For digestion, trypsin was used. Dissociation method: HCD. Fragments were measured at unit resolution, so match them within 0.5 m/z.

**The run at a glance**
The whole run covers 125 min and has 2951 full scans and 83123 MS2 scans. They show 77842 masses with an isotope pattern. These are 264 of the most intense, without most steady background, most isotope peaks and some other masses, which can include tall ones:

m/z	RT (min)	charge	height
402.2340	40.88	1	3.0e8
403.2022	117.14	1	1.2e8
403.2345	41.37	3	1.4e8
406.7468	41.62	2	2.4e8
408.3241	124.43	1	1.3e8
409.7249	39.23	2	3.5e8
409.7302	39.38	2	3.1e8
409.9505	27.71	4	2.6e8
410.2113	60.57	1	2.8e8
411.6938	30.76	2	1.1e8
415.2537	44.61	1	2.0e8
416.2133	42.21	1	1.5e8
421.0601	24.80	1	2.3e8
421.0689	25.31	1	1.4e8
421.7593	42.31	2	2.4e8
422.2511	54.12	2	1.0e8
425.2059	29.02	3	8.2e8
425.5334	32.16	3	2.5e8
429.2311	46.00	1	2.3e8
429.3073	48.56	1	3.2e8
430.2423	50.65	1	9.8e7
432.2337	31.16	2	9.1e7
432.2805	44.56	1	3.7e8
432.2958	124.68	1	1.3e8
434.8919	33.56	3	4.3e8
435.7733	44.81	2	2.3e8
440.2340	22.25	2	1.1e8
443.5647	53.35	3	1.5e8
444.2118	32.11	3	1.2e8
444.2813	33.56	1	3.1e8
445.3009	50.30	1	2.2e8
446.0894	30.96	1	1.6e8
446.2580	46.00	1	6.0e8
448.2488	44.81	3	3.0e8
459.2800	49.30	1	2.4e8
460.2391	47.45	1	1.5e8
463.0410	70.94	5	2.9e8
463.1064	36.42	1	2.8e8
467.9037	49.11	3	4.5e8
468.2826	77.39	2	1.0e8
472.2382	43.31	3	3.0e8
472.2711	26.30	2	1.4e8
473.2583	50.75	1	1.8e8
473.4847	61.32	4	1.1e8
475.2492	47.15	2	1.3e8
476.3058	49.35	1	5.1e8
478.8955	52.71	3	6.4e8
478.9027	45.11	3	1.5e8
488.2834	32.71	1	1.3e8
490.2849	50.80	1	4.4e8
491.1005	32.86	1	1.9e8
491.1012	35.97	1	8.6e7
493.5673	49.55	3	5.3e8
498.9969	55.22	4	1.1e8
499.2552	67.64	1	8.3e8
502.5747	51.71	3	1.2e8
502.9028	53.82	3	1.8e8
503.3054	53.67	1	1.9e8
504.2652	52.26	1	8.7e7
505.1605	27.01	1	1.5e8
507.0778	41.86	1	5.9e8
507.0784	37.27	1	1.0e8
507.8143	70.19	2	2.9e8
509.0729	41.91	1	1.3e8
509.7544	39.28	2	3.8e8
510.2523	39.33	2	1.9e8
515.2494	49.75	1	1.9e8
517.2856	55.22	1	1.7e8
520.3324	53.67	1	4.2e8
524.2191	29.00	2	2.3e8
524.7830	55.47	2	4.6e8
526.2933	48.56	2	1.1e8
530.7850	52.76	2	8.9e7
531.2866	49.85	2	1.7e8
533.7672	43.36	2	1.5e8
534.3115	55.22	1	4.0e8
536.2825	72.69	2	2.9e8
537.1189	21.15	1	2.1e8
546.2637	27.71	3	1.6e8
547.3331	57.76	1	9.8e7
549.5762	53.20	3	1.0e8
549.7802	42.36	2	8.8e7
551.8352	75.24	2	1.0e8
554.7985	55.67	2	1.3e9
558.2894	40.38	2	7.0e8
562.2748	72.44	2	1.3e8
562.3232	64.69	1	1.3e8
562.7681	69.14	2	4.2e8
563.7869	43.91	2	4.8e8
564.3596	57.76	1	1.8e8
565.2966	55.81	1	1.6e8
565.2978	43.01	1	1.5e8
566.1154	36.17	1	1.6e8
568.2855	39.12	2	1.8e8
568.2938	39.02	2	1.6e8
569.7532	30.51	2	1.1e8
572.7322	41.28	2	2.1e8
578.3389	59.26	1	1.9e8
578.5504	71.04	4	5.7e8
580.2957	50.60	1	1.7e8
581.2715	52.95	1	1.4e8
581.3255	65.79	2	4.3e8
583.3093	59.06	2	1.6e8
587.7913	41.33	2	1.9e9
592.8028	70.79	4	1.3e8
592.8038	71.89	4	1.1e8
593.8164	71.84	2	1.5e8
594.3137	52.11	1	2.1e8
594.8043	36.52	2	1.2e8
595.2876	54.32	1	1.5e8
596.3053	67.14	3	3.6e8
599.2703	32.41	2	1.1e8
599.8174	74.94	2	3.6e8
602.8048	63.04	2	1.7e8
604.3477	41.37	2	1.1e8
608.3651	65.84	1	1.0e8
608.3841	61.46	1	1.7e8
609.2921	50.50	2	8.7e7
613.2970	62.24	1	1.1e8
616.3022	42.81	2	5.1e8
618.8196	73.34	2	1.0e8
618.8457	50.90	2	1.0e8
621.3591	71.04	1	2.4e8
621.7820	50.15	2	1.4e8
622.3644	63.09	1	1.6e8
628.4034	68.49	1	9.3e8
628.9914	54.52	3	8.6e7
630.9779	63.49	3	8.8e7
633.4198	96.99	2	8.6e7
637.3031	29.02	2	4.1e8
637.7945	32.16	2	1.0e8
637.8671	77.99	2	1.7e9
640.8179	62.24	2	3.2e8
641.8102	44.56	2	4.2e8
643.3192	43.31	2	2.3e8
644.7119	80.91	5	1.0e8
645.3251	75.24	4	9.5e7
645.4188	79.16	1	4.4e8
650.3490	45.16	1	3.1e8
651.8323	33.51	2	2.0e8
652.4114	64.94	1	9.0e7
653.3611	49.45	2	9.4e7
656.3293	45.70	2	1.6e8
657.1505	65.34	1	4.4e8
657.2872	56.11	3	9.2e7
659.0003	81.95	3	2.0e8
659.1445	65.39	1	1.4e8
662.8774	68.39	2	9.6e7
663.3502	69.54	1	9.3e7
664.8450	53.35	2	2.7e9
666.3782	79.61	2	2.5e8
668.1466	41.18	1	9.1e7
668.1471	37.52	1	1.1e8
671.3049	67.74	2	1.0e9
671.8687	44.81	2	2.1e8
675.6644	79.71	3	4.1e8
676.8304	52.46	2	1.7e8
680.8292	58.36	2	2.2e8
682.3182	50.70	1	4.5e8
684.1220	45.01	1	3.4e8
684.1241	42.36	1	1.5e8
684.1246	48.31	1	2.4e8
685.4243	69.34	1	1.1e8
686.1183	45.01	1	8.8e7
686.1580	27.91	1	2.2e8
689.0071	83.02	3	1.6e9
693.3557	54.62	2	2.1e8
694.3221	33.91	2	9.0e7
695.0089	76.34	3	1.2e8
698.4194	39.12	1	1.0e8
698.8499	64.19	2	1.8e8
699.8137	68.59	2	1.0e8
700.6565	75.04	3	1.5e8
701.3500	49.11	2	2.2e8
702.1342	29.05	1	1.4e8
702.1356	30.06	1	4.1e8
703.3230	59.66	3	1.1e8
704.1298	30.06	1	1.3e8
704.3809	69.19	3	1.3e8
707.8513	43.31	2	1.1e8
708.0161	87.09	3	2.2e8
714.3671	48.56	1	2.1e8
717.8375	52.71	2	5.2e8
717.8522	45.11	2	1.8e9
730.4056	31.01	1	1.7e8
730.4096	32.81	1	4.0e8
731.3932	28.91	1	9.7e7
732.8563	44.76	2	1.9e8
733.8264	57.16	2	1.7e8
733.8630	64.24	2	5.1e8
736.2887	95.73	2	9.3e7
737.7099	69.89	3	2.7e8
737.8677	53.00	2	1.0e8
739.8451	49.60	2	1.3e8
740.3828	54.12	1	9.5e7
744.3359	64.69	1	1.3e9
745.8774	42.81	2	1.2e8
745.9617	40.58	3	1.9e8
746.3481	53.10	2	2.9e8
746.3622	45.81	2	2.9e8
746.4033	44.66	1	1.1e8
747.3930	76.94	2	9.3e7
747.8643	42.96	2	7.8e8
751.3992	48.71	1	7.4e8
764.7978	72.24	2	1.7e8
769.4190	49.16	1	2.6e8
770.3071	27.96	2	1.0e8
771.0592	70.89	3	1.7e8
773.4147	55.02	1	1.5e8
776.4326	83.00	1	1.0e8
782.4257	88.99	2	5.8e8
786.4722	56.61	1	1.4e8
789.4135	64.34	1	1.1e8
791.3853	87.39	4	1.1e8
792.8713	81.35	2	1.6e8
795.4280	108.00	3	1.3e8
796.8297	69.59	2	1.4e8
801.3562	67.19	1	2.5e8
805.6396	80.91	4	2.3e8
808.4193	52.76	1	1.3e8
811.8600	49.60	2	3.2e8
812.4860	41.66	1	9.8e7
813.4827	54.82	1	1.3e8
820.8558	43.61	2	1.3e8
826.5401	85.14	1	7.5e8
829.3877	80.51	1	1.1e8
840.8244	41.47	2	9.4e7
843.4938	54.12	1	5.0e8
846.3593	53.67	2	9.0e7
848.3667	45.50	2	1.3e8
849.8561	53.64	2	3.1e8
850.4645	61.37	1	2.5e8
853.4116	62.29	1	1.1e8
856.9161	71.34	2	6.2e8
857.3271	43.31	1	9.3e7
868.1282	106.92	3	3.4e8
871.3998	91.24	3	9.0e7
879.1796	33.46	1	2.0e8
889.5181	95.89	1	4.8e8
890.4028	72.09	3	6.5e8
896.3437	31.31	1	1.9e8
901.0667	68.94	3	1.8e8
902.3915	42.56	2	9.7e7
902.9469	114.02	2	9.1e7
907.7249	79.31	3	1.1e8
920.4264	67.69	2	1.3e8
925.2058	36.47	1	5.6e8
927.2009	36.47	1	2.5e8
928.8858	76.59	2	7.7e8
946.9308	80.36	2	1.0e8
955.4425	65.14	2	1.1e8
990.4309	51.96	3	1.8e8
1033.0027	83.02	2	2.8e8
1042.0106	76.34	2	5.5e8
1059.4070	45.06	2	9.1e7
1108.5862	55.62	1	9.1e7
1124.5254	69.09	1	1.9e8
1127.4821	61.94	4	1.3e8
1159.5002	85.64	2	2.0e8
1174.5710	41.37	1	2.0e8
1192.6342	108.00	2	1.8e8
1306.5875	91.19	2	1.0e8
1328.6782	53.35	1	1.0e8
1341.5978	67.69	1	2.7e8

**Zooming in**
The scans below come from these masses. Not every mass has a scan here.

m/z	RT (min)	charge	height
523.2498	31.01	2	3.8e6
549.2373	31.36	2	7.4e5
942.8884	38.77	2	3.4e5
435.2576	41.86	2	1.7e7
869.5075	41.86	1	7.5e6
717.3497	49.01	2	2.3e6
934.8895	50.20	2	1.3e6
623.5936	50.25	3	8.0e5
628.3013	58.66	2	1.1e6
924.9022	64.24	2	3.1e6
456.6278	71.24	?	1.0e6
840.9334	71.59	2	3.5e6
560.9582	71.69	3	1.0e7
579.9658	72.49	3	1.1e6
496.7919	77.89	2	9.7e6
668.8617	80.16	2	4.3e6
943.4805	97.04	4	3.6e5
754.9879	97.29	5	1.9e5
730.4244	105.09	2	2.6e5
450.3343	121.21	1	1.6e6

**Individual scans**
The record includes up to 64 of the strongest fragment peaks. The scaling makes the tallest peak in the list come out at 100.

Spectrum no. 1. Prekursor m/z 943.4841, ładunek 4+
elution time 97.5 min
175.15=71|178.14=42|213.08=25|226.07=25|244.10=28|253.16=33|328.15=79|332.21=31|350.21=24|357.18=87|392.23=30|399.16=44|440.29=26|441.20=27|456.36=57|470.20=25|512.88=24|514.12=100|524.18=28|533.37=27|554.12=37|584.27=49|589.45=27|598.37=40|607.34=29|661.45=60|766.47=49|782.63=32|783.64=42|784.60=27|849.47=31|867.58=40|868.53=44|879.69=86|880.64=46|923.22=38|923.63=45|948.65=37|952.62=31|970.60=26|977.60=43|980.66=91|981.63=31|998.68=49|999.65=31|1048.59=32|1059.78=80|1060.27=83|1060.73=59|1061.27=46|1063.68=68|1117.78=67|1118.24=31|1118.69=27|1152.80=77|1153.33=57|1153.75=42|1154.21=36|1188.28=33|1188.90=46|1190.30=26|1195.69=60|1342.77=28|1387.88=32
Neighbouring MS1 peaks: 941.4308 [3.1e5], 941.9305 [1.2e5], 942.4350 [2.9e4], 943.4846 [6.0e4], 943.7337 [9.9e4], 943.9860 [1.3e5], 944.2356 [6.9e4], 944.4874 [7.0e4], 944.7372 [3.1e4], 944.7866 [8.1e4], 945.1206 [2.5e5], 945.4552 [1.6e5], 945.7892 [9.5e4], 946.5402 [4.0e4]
First choice: DHPYASLTLPDDAAADC(cam)LFLRPGQPGLPPFLLHR, high
Interpreted peaks: 175.15 -> y1, 213.08 -> y3++, 782.63 -> y6, 879.69 -> y7, 440.29 -> y7++, 923.22 -> y16++, 1059.78 -> y18++, 1152.80 -> y20++, 1188.28 -> y21++, 1063.68 -> y29+++, 253.16 -> b2, 350.21 -> b3, 584.27 -> b5, 998.68 -> b9, 880.64 -> y7 iso1, 999.65 -> b9 iso1

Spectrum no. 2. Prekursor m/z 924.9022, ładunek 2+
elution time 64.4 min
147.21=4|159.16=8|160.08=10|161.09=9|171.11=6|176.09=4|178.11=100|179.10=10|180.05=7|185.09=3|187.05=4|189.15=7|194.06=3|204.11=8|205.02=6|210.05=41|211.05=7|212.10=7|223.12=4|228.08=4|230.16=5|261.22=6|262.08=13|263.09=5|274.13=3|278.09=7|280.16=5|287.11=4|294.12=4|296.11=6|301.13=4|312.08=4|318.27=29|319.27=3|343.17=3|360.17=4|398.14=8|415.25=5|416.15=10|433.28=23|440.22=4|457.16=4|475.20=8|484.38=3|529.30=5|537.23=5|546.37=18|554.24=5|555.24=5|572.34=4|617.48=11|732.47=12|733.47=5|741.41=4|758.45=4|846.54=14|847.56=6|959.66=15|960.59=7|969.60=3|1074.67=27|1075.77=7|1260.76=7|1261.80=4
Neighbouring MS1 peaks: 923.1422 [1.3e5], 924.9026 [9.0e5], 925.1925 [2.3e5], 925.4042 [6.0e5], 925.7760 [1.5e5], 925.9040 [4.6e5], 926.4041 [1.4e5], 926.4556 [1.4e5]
First choice: TSGNDNWDLNDALDGGGK, very high
Interpreted peaks: 147.21 -> y1, 204.11 -> y2, 261.22 -> y3, 318.27 -> y4, 433.28 -> y5, 546.37 -> y6, 617.48 -> y7, 732.47 -> y8, 846.54 -> y9, 959.66 -> y10, 1074.67 -> y11, 1260.76 -> y12, 189.15 -> b2, 360.17 -> b4, 475.20 -> b5, 415.25 -> y5-H2O, 171.11 -> b2-H2O, 343.17 -> b4-NH3, 572.34 -> b6-NH3, 758.45 -> b7-NH3, 159.16 -> Imm-W, 733.47 -> y8 iso1, 847.56 -> y9 iso1, 960.59 -> y10 iso1, 1075.77 -> y11 iso1, 1261.80 -> y12 iso1

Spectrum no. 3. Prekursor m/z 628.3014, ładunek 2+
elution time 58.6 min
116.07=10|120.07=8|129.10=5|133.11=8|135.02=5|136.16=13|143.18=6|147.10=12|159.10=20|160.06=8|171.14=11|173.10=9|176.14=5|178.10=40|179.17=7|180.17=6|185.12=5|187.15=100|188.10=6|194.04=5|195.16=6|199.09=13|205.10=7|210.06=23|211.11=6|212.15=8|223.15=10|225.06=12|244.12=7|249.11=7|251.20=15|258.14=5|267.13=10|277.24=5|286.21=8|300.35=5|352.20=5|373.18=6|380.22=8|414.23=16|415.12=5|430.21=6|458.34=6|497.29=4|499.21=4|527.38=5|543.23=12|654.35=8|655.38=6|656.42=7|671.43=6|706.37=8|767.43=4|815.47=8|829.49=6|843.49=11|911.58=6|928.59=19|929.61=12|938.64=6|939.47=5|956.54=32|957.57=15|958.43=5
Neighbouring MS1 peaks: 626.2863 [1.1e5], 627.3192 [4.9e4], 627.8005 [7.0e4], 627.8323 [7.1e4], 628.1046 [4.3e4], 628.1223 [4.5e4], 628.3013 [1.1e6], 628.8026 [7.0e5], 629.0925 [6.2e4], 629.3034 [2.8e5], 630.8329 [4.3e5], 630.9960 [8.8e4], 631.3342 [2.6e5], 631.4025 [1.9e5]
First choice: IGDQEFEHLPA, very high
Interpreted peaks: 187.15 -> y2, 300.35 -> y3, 171.14 -> b2, 286.21 -> b3, 414.23 -> b4, 543.23 -> b5, 956.54 -> b8, 143.18 -> a2, 258.14 -> a3, 120.07 -> Imm-F, 415.12 -> b4 iso1, 957.57 -> b8 iso1

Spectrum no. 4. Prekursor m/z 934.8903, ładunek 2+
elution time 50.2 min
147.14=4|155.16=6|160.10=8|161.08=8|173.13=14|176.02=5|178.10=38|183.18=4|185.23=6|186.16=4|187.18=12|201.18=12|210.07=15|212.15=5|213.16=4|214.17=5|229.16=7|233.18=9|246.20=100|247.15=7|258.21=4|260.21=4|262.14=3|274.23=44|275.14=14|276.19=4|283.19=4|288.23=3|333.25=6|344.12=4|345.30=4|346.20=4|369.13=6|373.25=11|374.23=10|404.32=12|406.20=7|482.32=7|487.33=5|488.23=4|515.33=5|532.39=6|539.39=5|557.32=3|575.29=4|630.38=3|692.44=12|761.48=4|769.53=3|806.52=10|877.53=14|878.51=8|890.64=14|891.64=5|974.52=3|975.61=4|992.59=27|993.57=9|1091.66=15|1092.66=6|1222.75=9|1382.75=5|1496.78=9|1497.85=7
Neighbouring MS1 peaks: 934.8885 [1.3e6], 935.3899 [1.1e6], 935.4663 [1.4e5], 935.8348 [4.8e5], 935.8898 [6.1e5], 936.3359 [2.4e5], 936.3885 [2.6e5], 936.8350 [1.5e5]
First choice: C(cam)IVNC(cam)MVDANC(cam)QAGEK, very high
Interpreted peaks: 147.14 -> y1, 333.25 -> y3, 404.32 -> y4, 532.39 -> y5, 692.44 -> y6, 806.52 -> y7, 1091.66 -> y10, 1222.75 -> y11, 1382.75 -> y12, 1496.78 -> y13, 274.23 -> b2, 373.25 -> b3, 487.33 -> b4, 258.21 -> y2-H2O, 515.33 -> y5-NH3, 630.38 -> b5-NH3, 761.48 -> b6-NH3, 246.20 -> a2, 877.53 -> b7 or y8, 992.59 -> y9 or b8, 1092.66 -> y10 iso1, 1497.85 -> y13 iso1

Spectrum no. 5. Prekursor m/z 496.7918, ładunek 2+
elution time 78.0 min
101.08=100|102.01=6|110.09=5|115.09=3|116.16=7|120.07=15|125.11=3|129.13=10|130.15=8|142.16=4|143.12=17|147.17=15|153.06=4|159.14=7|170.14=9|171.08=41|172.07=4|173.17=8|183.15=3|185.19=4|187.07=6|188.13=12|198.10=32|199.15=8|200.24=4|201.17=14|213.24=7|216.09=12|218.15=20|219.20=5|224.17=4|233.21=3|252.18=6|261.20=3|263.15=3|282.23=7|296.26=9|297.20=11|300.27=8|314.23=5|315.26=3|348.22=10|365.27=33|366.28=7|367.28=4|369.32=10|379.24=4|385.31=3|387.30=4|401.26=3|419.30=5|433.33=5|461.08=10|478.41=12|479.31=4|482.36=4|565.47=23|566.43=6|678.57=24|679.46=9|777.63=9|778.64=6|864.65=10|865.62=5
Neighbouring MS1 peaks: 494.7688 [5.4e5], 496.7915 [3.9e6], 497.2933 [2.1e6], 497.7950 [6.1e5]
First choice: (cam)-ASVISLFAK, low; else (cam)-ASVLSLFAK, low
Mass alone cannot separate the I and L versions.
Interpreted peaks under the best match: 147.17 -> y1, 218.15 -> y2, 365.27 -> y3, 478.41 -> y4, 565.47 -> y5, 678.57 -> y6, 777.63 -> y7, 864.65 -> y8, 129.13 -> b1, 216.09 -> b2, 201.17 -> y2-NH3, 348.22 -> y3-NH3, 198.10 -> b2-H2O, 297.20 -> b3-H2O, 101.08 -> a1, 188.13 -> a2, 120.07 -> Imm-F, 366.28 -> y3 iso1, 479.31 -> y4 iso1, 566.43 -> y5 iso1, 679.46 -> y6 iso1, 778.64 -> y7 iso1, 865.62 -> y8 iso1

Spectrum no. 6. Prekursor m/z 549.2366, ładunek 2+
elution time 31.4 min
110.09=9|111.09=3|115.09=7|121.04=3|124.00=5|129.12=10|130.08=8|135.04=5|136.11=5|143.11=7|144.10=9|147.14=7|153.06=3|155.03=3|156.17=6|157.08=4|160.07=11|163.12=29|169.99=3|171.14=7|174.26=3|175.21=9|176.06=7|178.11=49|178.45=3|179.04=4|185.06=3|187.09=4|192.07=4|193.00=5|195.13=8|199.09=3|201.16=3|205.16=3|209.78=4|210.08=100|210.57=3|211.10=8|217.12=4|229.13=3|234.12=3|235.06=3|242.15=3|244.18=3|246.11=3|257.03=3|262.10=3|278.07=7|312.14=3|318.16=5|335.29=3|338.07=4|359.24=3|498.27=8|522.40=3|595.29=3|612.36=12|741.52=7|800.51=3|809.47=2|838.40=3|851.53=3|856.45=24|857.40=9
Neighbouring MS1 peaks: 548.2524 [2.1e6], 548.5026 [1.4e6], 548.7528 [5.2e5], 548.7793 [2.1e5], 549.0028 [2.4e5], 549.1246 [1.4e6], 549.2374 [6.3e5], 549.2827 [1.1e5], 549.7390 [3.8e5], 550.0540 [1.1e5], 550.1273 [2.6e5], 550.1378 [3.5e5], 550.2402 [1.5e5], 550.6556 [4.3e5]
First choice: AGLDENYC(cam)R, high
Interpreted peaks: 175.21 -> y1, 335.29 -> y2, 498.27 -> y3, 612.36 -> y4, 856.45 -> y6, 129.12 -> b2, 242.15 -> b3, 318.16 -> y2-NH3, 595.29 -> y4-NH3, 838.40 -> y6-H2O, 857.40 -> y6 iso1

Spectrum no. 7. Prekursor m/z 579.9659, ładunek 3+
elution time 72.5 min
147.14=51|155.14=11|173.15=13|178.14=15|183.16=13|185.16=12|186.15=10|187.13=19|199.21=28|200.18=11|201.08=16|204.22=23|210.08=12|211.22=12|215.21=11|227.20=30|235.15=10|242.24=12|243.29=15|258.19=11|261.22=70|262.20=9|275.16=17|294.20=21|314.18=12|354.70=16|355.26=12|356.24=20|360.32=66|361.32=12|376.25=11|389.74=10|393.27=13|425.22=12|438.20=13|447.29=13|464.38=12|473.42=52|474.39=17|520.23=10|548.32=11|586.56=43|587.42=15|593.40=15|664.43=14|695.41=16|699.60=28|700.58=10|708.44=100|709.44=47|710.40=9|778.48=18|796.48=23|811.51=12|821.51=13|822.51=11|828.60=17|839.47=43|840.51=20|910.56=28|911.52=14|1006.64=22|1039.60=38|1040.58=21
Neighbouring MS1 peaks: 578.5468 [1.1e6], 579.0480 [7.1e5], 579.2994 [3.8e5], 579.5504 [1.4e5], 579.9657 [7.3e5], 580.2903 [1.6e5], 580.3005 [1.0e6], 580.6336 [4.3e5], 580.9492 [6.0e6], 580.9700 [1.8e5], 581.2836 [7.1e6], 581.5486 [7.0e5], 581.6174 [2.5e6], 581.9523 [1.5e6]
First choice: TPH(cam)AEDMAELIIVGGK, moderate; else (cam)-TPHAEDMAELIIVGGK, very low
These differ only in where the modification sits.
Interpreted peaks under the best match: 147.14 -> y1, 204.22 -> y2, 261.22 -> y3, 360.32 -> y4, 473.42 -> y5, 586.56 -> y6, 699.60 -> y7, 828.60 -> y8, 199.21 -> b2, 393.27 -> b3, 464.38 -> b4, 593.40 -> b5, 708.44 -> b6, 839.47 -> b7, 910.56 -> b8, 1039.60 -> b9, 520.23 -> b9++, 796.48 -> b15++, 243.29 -> y3-H2O, 361.32 -> y4 iso1, 474.39 -> y5 iso1, 587.42 -> y6 iso1, 700.58 -> y7 iso1, 709.44 -> b6 iso1, 840.51 -> b7 iso1, 911.52 -> b8 iso1, 1040.58 -> b9 iso1

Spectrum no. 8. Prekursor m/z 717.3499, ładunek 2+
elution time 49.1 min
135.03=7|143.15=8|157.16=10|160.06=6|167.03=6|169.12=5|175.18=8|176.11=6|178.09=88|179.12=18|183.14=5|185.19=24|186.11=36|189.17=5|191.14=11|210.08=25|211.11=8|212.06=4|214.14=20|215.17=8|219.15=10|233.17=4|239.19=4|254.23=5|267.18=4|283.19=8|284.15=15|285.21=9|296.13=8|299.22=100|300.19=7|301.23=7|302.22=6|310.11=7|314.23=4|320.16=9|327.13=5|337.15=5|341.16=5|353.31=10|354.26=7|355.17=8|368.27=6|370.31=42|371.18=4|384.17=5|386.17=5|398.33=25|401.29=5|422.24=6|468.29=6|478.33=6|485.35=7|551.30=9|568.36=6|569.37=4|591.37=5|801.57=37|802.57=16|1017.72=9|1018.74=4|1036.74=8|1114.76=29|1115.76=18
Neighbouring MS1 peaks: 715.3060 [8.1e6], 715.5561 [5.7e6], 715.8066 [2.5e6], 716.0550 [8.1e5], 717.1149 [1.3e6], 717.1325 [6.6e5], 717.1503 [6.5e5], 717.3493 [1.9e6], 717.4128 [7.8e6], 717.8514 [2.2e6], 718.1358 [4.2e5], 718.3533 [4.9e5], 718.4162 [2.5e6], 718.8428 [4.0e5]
First choice: SMTPSEPIITSDR, high
Interpreted peaks: 175.18 -> y1, 478.33 -> y4, 591.37 -> y5, 801.57 -> y7, 401.29 -> y7++, 1017.72 -> y9, 1114.76 -> y10, 219.15 -> b2, 320.16 -> b3, 157.16 -> y1-H2O, 191.14 -> a2, 802.57 -> y7 iso1, 1018.74 -> y9 iso1, 1115.76 -> y10 iso1

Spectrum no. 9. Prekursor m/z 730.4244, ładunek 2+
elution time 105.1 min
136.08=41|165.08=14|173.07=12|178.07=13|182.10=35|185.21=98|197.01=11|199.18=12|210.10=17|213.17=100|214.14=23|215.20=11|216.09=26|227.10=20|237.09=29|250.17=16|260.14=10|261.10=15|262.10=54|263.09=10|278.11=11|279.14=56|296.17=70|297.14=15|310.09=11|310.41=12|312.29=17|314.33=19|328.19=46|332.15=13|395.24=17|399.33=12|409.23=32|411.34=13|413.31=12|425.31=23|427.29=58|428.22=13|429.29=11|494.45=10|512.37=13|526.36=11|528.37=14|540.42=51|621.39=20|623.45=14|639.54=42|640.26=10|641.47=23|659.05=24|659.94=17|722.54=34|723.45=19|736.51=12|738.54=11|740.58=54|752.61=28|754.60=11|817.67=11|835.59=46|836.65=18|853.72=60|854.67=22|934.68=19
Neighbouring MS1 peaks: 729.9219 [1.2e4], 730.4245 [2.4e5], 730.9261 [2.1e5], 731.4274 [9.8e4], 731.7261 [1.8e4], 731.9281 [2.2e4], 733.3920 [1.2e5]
First choice: VLTPETVLVLVNY, very high
Interpreted peaks: 182.10 -> y1, 296.17 -> y2, 395.24 -> y3, 213.17 -> b2, 314.33 -> b3, 411.34 -> b4, 540.42 -> b5, 641.47 -> b6, 740.58 -> b7, 853.72 -> b8, 623.45 -> b6-H2O, 835.59 -> b8-H2O, 934.68 -> b9-H2O, 185.21 -> a2, 512.37 -> a5, 136.08 -> Imm-Y, 836.65 -> b8-H2O iso1, 854.67 -> b8 iso1

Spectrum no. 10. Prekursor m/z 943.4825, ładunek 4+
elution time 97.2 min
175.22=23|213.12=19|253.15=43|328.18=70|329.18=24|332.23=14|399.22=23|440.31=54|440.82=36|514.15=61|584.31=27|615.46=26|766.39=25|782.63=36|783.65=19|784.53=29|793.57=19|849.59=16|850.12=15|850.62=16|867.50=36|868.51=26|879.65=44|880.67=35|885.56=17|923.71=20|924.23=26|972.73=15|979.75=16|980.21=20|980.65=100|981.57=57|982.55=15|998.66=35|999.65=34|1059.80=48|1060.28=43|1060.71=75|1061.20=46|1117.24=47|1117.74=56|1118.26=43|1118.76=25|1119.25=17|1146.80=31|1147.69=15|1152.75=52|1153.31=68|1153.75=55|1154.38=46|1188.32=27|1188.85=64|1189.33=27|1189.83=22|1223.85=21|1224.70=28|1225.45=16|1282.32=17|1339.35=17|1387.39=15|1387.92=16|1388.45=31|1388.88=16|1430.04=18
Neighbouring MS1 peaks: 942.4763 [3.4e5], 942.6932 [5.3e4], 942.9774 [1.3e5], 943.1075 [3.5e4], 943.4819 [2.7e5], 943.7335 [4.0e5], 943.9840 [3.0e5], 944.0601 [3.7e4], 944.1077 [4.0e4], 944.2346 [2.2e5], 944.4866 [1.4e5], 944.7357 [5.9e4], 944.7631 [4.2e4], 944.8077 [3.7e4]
The same precursor as scan 1 and at about the same time. Shared peaks include scan 1's b5, b9, y1, y6, y7, y18++, y20++ and y21++.
First choice: DHPYASLTLPDDAAADC(cam)LFLRPGQPGLPPFLLHR, very high
Interpreted peaks: 175.22 -> y1, 782.63 -> y6, 879.65 -> y7, 1146.80 -> y10, 849.59 -> y15++, 979.75 -> y17++, 1059.80 -> y18++, 1117.24 -> y19++, 1152.75 -> y20++, 1188.32 -> y21++, 1223.85 -> y22++, 1387.39 -> y25++, 253.15 -> b2, 584.31 -> b5, 784.53 -> b7, 885.56 -> b8, 998.66 -> b9, 332.23 -> b3-H2O, 766.39 -> b7-H2O, 867.50 -> b8-H2O, 980.65 -> b9-H2O, 783.65 -> y6 iso1, 868.51 -> b8-H2O iso1, 981.57 -> b9-H2O iso1, 1147.69 -> y10 iso1

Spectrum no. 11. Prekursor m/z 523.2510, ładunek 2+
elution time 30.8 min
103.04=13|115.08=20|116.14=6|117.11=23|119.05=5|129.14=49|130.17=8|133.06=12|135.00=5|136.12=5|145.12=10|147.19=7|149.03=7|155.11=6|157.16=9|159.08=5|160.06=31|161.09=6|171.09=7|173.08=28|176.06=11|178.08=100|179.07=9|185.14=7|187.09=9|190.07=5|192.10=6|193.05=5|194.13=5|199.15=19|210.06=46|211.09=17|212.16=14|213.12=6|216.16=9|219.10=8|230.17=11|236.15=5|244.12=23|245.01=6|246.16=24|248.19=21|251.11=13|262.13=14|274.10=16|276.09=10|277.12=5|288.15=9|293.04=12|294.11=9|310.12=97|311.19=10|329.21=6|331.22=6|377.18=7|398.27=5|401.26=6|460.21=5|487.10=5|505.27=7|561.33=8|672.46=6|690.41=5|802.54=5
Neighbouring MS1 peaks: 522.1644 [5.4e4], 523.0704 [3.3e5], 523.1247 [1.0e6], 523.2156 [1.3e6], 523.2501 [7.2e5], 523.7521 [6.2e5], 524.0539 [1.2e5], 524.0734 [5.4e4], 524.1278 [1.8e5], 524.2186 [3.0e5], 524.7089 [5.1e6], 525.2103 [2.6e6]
First choice: no confident match

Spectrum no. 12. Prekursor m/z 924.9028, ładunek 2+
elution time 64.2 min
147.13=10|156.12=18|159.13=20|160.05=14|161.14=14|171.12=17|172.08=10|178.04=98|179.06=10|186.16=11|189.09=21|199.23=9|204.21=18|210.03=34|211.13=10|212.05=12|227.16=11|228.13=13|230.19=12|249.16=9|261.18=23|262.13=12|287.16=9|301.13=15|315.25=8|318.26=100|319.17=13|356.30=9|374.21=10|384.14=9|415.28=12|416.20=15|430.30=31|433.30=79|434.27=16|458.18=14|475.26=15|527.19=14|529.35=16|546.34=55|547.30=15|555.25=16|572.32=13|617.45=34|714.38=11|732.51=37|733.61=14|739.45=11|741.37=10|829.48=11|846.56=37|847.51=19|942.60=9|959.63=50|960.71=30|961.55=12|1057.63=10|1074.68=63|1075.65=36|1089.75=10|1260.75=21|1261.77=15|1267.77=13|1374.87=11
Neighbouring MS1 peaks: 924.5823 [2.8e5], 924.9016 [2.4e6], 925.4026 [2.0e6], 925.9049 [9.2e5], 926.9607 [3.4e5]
Same precursor as scan 2 and at about the same time. Shared peaks include that scan's y5, y6, y7, y8, y9, y10, y11 and y12.
First choice: TSGNDNWDLNDALDGGGK, very high
Interpreted peaks: 147.13 -> y1, 204.21 -> y2, 261.18 -> y3, 318.26 -> y4, 433.30 -> y5, 546.34 -> y6, 617.45 -> y7, 732.51 -> y8, 846.56 -> y9, 959.63 -> y10, 1074.68 -> y11, 1260.75 -> y12, 1374.87 -> y13, 189.09 -> b2, 475.26 -> b5, 186.16 -> y2-H2O, 416.20 -> y5-NH3, 714.38 -> y8-H2O, 829.48 -> y9-NH3, 942.60 -> y10-NH3, 1057.63 -> y11-NH3, 171.12 -> b2-H2O, 228.13 -> b3-H2O, 458.18 -> b5-NH3, 572.32 -> b6-NH3, 161.14 -> a2, 159.13 -> Imm-W, 434.27 -> y5 iso1, 547.30 -> y6 iso1, 733.61 -> y8 iso1, 847.51 -> y9 iso1, 960.71 -> y10 iso1, 1075.65 -> y11 iso1, 1261.77 -> y12 iso1

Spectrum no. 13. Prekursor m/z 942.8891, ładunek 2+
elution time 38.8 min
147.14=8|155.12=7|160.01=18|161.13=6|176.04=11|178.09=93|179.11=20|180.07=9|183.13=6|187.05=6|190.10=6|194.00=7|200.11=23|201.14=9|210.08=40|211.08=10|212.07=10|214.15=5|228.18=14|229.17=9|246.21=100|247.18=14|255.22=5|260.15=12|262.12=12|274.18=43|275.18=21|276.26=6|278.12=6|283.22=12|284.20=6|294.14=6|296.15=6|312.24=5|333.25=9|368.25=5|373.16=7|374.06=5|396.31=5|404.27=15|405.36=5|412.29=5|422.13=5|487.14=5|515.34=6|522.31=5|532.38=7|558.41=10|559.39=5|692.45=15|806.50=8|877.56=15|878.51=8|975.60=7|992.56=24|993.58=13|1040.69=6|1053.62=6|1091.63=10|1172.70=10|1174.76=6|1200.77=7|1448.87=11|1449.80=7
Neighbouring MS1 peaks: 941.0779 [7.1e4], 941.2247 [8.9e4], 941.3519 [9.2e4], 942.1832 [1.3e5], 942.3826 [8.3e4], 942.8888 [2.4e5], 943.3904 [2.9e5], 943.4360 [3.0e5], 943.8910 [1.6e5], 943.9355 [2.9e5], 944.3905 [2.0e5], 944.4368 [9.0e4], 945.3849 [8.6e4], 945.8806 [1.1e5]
Compared with scan 4, the neutral mass is about 16.00 Da heavier. Shared peaks include scan 4's b2, y1, y3, y4, y5, y6, y7 and y10.
First choice: C(cam)IVNC(cam)M(ox)VDANC(cam)QAGEK, very high
Interpreted peaks: 147.14 -> y1, 276.26 -> y2, 333.25 -> y3, 404.27 -> y4, 532.38 -> y5, 692.45 -> y6, 806.50 -> y7, 877.56 -> y8, 992.56 -> y9, 1091.63 -> y10, 274.18 -> b2, 515.34 -> y5-NH3, 975.60 -> y9-NH3, 246.21 -> a2, 405.36 -> y4 iso1, 878.51 -> y8 iso1, 993.58 -> y9 iso1

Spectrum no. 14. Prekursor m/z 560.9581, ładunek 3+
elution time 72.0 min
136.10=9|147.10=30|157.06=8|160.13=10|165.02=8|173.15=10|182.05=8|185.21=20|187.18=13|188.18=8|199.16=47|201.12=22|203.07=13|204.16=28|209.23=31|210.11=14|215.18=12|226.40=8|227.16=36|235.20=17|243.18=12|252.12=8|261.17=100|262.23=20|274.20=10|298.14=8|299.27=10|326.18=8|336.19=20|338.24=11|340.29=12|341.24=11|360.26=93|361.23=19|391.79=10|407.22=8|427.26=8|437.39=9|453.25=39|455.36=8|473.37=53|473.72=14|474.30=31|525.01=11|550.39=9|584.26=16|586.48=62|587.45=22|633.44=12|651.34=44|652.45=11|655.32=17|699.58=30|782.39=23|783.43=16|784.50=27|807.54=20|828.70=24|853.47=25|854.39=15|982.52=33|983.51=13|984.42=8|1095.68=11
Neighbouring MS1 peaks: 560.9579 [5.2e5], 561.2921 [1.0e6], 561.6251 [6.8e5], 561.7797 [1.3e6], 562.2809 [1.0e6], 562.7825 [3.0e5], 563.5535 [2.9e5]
First choice: TPHAEDMAELIIVGGK, very high
Interpreted peaks: 147.10 -> y1, 204.16 -> y2, 261.17 -> y3, 360.26 -> y4, 473.37 -> y5, 586.48 -> y6, 699.58 -> y7, 828.70 -> y8, 199.16 -> b2, 336.19 -> b3, 407.22 -> b4, 651.34 -> b6, 326.18 -> b6++, 782.39 -> b7, 391.79 -> b7++, 853.47 -> b8, 427.26 -> b8++, 982.52 -> b9, 1095.68 -> b10, 187.18 -> y2-NH3, 243.18 -> y3-H2O, 455.36 -> y5-H2O, 361.23 -> y4 iso1, 587.45 -> y6 iso1, 652.45 -> b6 iso1, 854.39 -> b8 iso1, 983.51 -> b9 iso1

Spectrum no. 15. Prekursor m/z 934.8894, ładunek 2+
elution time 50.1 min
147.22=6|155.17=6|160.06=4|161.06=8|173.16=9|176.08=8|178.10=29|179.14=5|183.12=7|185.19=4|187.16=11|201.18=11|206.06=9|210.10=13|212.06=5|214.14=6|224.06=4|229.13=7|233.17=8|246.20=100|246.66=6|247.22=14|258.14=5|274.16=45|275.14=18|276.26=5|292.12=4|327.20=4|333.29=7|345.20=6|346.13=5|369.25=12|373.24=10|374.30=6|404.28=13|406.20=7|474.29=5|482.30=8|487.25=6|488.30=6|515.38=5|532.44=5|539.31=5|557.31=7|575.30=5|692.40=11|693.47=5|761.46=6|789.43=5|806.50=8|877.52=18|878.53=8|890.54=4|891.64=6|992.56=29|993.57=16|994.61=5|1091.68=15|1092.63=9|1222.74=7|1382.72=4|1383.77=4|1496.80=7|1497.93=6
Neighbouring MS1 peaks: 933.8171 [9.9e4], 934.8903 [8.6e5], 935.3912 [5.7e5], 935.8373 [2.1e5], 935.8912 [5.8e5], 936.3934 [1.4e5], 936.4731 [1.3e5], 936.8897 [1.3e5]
The same precursor as scan 4 and at about the same time. The peaks in common include scan 4's y4, y5, y6, y7, y10, y11, y12 and y13.
First choice: C(cam)IVNC(cam)MVDANC(cam)QAGEK, very high
Interpreted peaks: 147.22 -> y1, 276.26 -> y2, 333.29 -> y3, 404.28 -> y4, 532.44 -> y5, 692.40 -> y6, 806.50 -> y7, 1091.68 -> y10, 1222.74 -> y11, 1382.72 -> y12, 1496.80 -> y13, 274.16 -> b2, 373.24 -> b3, 487.25 -> b4, 515.38 -> y5-NH3, 761.46 -> b6-NH3, 246.20 -> a2, 877.52 -> b7 or y8, 992.56 -> y9 or b8, 693.47 -> y6 iso1, 1092.63 -> y10 iso1, 1383.77 -> y12 iso1, 1497.93 -> y13 iso1

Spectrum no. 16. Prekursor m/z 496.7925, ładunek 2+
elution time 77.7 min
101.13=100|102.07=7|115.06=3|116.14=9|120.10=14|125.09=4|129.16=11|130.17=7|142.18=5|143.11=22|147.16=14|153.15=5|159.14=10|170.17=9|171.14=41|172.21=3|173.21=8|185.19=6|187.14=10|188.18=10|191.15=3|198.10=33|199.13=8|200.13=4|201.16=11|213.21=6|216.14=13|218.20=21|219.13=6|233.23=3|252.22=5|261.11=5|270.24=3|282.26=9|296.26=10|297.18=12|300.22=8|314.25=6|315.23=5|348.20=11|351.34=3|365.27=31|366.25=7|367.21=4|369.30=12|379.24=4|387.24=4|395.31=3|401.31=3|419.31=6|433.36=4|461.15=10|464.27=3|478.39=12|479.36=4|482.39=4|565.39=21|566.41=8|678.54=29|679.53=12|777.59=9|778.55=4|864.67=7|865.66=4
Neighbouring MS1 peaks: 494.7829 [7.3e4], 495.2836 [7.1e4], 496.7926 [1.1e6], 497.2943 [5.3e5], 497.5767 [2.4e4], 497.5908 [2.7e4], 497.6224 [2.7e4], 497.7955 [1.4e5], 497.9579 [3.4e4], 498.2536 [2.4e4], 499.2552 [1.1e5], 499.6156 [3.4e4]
First choice: (cam)-ASVISLFAK, low; else (cam)-ASVLSLFAK, low
Mass alone cannot separate the I and L versions.
Interpreted peaks under the best match: 147.16 -> y1, 218.20 -> y2, 365.27 -> y3, 478.39 -> y4, 565.39 -> y5, 678.54 -> y6, 777.59 -> y7, 864.67 -> y8, 129.16 -> b1, 216.14 -> b2, 315.23 -> b3, 201.16 -> y2-NH3, 348.20 -> y3-NH3, 198.10 -> b2-H2O, 297.18 -> b3-H2O, 101.13 -> a1, 188.18 -> a2, 120.10 -> Imm-F, 366.25 -> y3 iso1, 479.36 -> y4 iso1, 566.41 -> y5 iso1, 679.53 -> y6 iso1, 778.55 -> y7 iso1, 865.66 -> y8 iso1

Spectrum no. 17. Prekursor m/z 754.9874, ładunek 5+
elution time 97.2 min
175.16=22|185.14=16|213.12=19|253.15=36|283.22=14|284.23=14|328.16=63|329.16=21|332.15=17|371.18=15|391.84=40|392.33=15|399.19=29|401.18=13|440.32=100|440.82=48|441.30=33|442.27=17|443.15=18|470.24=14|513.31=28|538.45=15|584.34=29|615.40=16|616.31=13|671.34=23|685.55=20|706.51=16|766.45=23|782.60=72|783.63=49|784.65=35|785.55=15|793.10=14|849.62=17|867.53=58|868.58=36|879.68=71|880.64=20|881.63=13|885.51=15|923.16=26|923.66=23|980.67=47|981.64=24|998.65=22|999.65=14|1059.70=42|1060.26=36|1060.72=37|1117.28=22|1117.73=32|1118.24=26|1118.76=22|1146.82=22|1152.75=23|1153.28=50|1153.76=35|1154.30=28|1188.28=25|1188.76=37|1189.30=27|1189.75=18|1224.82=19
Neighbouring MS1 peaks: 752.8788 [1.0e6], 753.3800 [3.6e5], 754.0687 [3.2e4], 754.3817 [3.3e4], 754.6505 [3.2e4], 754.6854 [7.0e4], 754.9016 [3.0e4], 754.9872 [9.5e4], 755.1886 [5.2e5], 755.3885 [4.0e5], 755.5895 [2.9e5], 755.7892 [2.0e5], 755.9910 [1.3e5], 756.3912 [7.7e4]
Same neutral mass as scan 10, in a different charge state and at about the same time. The peaks in common include that scan's y6, y7, y10, y15++, y18++, y19++, y20++ and y21++.
First choice: DHPYASLTLPDDAAADC(cam)LFLRPGQPGLPPFLLHR, very high
Interpreted peaks: 175.16 -> y1, 538.45 -> y4, 685.55 -> y5, 782.60 -> y6, 391.84 -> y6++, 879.68 -> y7, 440.32 -> y7++, 1146.82 -> y10, 793.10 -> y14++, 849.62 -> y15++, 923.16 -> y16++, 1059.70 -> y18++, 1117.28 -> y19++, 1152.75 -> y20++, 1188.28 -> y21++, 253.15 -> b2, 513.31 -> b4, 584.34 -> b5, 671.34 -> b6, 885.51 -> b8, 998.65 -> b9, 332.15 -> b3-H2O, 766.45 -> b7-H2O, 867.53 -> b8-H2O, 868.58 -> b8-H2O iso1, 880.64 -> y7 iso1, 999.65 -> b9 iso1

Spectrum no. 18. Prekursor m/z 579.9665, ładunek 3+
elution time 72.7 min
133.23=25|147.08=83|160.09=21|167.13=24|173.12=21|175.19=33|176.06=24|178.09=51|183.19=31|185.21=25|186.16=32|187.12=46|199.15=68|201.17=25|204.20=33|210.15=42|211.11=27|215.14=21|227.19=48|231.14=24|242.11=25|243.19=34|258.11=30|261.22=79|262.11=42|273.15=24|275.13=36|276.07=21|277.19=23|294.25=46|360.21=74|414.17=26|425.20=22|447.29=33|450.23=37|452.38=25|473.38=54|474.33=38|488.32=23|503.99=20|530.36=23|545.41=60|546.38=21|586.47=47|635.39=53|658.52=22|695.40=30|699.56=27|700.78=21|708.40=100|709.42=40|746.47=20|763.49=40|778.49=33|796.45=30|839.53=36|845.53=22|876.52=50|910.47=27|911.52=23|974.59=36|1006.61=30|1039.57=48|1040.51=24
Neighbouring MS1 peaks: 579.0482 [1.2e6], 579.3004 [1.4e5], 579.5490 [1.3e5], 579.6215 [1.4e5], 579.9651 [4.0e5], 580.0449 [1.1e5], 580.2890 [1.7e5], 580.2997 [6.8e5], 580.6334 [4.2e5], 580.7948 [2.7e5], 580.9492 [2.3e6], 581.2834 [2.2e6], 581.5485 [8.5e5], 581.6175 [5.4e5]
Compared with scan 14, this peptide measures about 57.03 Da heavier. The peaks in common include that scan's b2, y1, y2, y3, y4, y5, y6 and y7. Shifted by that mass: that scan's b6 to 708.40, b7 to 839.53, b8 to 910.47, b9 to 1039.57.
First choice: TPH(cam)AEDMAELIIVGGK, low; else TPHAE(cam)DMAELIIVGGK, very low; else TPHAED(cam)MAELIIVGGK, very low
These differ only in where the modification sits.
Interpreted peaks under the best match: 147.08 -> y1, 204.20 -> y2, 261.22 -> y3, 360.21 -> y4, 473.38 -> y5, 586.47 -> y6, 699.56 -> y7, 450.23 -> y9++, 199.15 -> b2, 708.40 -> b6, 839.53 -> b7, 910.47 -> b8, 1039.57 -> b9, 796.45 -> b15++, 186.16 -> y2-H2O, 243.19 -> y3-H2O, 709.42 -> b6 iso1, 1040.51 -> b9 iso1

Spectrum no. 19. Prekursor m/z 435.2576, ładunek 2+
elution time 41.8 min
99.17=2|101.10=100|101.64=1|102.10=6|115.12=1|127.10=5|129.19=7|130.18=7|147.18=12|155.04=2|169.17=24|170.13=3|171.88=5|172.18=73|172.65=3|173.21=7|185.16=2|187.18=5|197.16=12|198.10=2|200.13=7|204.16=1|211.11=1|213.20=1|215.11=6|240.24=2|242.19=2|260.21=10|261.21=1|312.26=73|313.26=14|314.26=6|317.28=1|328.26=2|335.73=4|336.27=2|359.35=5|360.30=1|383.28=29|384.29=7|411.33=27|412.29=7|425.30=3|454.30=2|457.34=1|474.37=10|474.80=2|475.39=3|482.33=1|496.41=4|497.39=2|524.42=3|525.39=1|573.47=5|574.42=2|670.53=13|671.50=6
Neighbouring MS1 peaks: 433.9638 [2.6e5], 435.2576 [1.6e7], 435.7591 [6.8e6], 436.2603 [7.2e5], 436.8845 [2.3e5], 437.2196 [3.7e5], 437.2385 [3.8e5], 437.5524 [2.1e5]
First choice: GAAPVDVLK, very high
Interpreted peaks: 147.18 -> y1, 260.21 -> y2, 359.35 -> y3, 474.37 -> y4, 573.47 -> y5, 670.53 -> y6, 200.13 -> b3, 242.19 -> y2-H2O, 101.10 -> a2, 172.18 -> a3, 360.30 -> y3 iso1, 574.42 -> y5 iso1, 671.50 -> y6 iso1

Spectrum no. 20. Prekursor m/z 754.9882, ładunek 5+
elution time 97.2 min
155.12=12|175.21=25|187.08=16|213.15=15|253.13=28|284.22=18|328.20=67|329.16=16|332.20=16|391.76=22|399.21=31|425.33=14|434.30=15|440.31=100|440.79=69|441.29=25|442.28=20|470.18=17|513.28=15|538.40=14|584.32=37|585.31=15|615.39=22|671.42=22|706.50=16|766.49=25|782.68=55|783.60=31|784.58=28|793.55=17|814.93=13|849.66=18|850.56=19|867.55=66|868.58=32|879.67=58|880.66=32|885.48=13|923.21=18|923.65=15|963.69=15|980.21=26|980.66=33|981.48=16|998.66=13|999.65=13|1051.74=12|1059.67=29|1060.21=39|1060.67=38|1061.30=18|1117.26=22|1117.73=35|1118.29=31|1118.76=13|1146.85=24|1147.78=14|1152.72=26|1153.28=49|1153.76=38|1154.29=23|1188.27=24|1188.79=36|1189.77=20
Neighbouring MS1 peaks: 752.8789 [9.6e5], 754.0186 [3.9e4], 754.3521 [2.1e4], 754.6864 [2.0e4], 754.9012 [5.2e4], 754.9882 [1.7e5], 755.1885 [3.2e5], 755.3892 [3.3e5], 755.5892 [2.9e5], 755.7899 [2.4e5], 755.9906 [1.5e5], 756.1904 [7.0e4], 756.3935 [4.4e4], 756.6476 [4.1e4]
The same neutral mass as scan 1, in a different charge state and at about the same time. Shared peaks include that scan's y1, y6, y7, y7++, y16++, y18++, y20++ and y21++.
First choice: DHPYASLTLPDDAAADC(cam)LFLRPGQPGLPPFLLHR, very high
Interpreted peaks: 175.21 -> y1, 425.33 -> y3, 538.40 -> y4, 782.68 -> y6, 879.67 -> y7, 440.31 -> y7++, 1146.85 -> y10, 849.66 -> y15++, 923.21 -> y16++, 1059.67 -> y18++, 1117.26 -> y19++, 1152.72 -> y20++, 1188.27 -> y21++, 253.13 -> b2, 513.28 -> b4, 584.32 -> b5, 671.42 -> b6, 885.48 -> b8, 998.66 -> b9, 332.20 -> b3-H2O, 766.49 -> b7-H2O, 867.55 -> b8-H2O, 980.66 -> b9-H2O, 585.31 -> b5 iso1, 783.60 -> y6 iso1, 868.58 -> b8-H2O iso1, 880.66 -> y7 iso1, 981.48 -> b9-H2O iso1, 1147.78 -> y10 iso1

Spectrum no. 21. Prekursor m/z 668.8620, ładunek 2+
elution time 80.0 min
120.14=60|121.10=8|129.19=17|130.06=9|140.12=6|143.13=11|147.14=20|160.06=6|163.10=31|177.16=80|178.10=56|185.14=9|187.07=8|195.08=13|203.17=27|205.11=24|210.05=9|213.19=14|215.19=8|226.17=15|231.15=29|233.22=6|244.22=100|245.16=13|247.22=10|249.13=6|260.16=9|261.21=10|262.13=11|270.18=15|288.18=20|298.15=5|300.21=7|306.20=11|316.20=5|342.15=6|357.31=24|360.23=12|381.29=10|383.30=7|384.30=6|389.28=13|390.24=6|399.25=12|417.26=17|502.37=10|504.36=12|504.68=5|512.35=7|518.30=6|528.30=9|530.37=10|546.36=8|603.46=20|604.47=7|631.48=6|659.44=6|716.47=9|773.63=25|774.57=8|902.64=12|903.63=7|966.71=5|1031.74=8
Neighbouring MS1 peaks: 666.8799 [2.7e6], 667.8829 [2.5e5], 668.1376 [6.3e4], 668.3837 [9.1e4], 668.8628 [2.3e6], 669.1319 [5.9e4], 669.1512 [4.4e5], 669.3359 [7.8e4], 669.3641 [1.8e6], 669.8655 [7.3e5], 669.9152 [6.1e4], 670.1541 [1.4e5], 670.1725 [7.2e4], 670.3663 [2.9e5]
First choice: GFTEEGIVFLPK, very high
Interpreted peaks: 147.14 -> y1, 244.22 -> y2, 357.31 -> y3, 504.36 -> y4, 603.46 -> y5, 716.47 -> y6, 773.63 -> y7, 902.64 -> y8, 1031.74 -> y9, 205.11 -> b2, 306.20 -> b3, 129.19 -> y1-H2O, 226.17 -> y2-H2O, 631.48 -> y11-H2O++, 187.07 -> b2-H2O, 288.18 -> b3-H2O, 417.26 -> b4-H2O, 546.36 -> b5-H2O, 177.16 -> a2, 120.14 -> Imm-F, 604.47 -> y5 iso1, 774.57 -> y7 iso1, 903.63 -> y8 iso1

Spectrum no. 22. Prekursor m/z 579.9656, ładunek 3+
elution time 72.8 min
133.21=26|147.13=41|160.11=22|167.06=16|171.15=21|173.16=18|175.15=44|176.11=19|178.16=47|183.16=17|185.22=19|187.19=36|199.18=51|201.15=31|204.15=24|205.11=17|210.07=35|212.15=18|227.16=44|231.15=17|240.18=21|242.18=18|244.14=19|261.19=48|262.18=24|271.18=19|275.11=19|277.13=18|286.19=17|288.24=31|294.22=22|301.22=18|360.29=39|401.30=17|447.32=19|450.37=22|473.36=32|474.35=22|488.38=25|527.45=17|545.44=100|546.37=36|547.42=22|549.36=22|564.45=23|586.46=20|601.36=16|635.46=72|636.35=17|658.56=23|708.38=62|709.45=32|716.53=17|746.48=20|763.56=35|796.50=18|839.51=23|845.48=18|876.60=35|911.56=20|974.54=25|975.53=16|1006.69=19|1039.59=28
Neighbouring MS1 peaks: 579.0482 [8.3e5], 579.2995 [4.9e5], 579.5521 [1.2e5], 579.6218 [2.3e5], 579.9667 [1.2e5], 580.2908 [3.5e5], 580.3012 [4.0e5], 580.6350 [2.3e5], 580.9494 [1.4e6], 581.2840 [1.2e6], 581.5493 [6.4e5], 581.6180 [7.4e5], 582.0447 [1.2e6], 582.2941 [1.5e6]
First choice: TPH(cam)AEDMAELIIVGGK, low; else TPHAE(cam)DMAELIIVGGK, very low; else TPHAED(cam)MAELIIVGGK, very low; else (cam)-TPHAEDMAELIIVGGK, very low
These differ only in where the modification sits.
Interpreted peaks under the best match: 147.13 -> y1, 204.15 -> y2, 261.19 -> y3, 360.29 -> y4, 473.36 -> y5, 586.46 -> y6, 450.37 -> y9++, 199.18 -> b2, 708.38 -> b6, 839.51 -> b7, 1039.59 -> b9, 796.50 -> b15++, 187.19 -> y2-NH3, 244.14 -> y3-NH3, 171.15 -> a2, 709.45 -> b6 iso1

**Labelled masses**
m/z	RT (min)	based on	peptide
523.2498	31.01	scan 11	not assigned
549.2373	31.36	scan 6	AGLDENYC(cam)R
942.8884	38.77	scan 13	C(cam)IVNC(cam)M(ox)VDANC(cam)QAGEK
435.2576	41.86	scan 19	GAAPVDVLK
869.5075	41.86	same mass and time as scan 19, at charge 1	GAAPVDVLK
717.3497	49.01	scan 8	SMTPSEPIITSDR
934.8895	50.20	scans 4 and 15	C(cam)IVNC(cam)MVDANC(cam)QAGEK
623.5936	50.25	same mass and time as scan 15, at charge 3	C(cam)IVNC(cam)MVDANC(cam)QAGEK
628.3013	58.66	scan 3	IGDQEFEHLPA
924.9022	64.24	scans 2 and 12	TSGNDNWDLNDALDGGGK
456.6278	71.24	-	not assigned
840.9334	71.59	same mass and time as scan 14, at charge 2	TPHAEDMAELIIVGGK
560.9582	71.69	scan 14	TPHAEDMAELIIVGGK
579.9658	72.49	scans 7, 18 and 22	TPH(cam)AEDMAELIIVGGK (site uncertain)
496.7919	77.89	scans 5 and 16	(cam)-ASVISLFAK (I or L uncertain)
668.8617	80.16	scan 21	GFTEEGIVFLPK
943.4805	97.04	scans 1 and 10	DHPYASLTLPDDAAADC(cam)LFLRPGQPGLPPFLLHR
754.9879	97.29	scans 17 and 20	DHPYASLTLPDDAAADC(cam)LFLRPGQPGLPPFLLHR
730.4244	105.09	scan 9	VLTPETVLVLVNY
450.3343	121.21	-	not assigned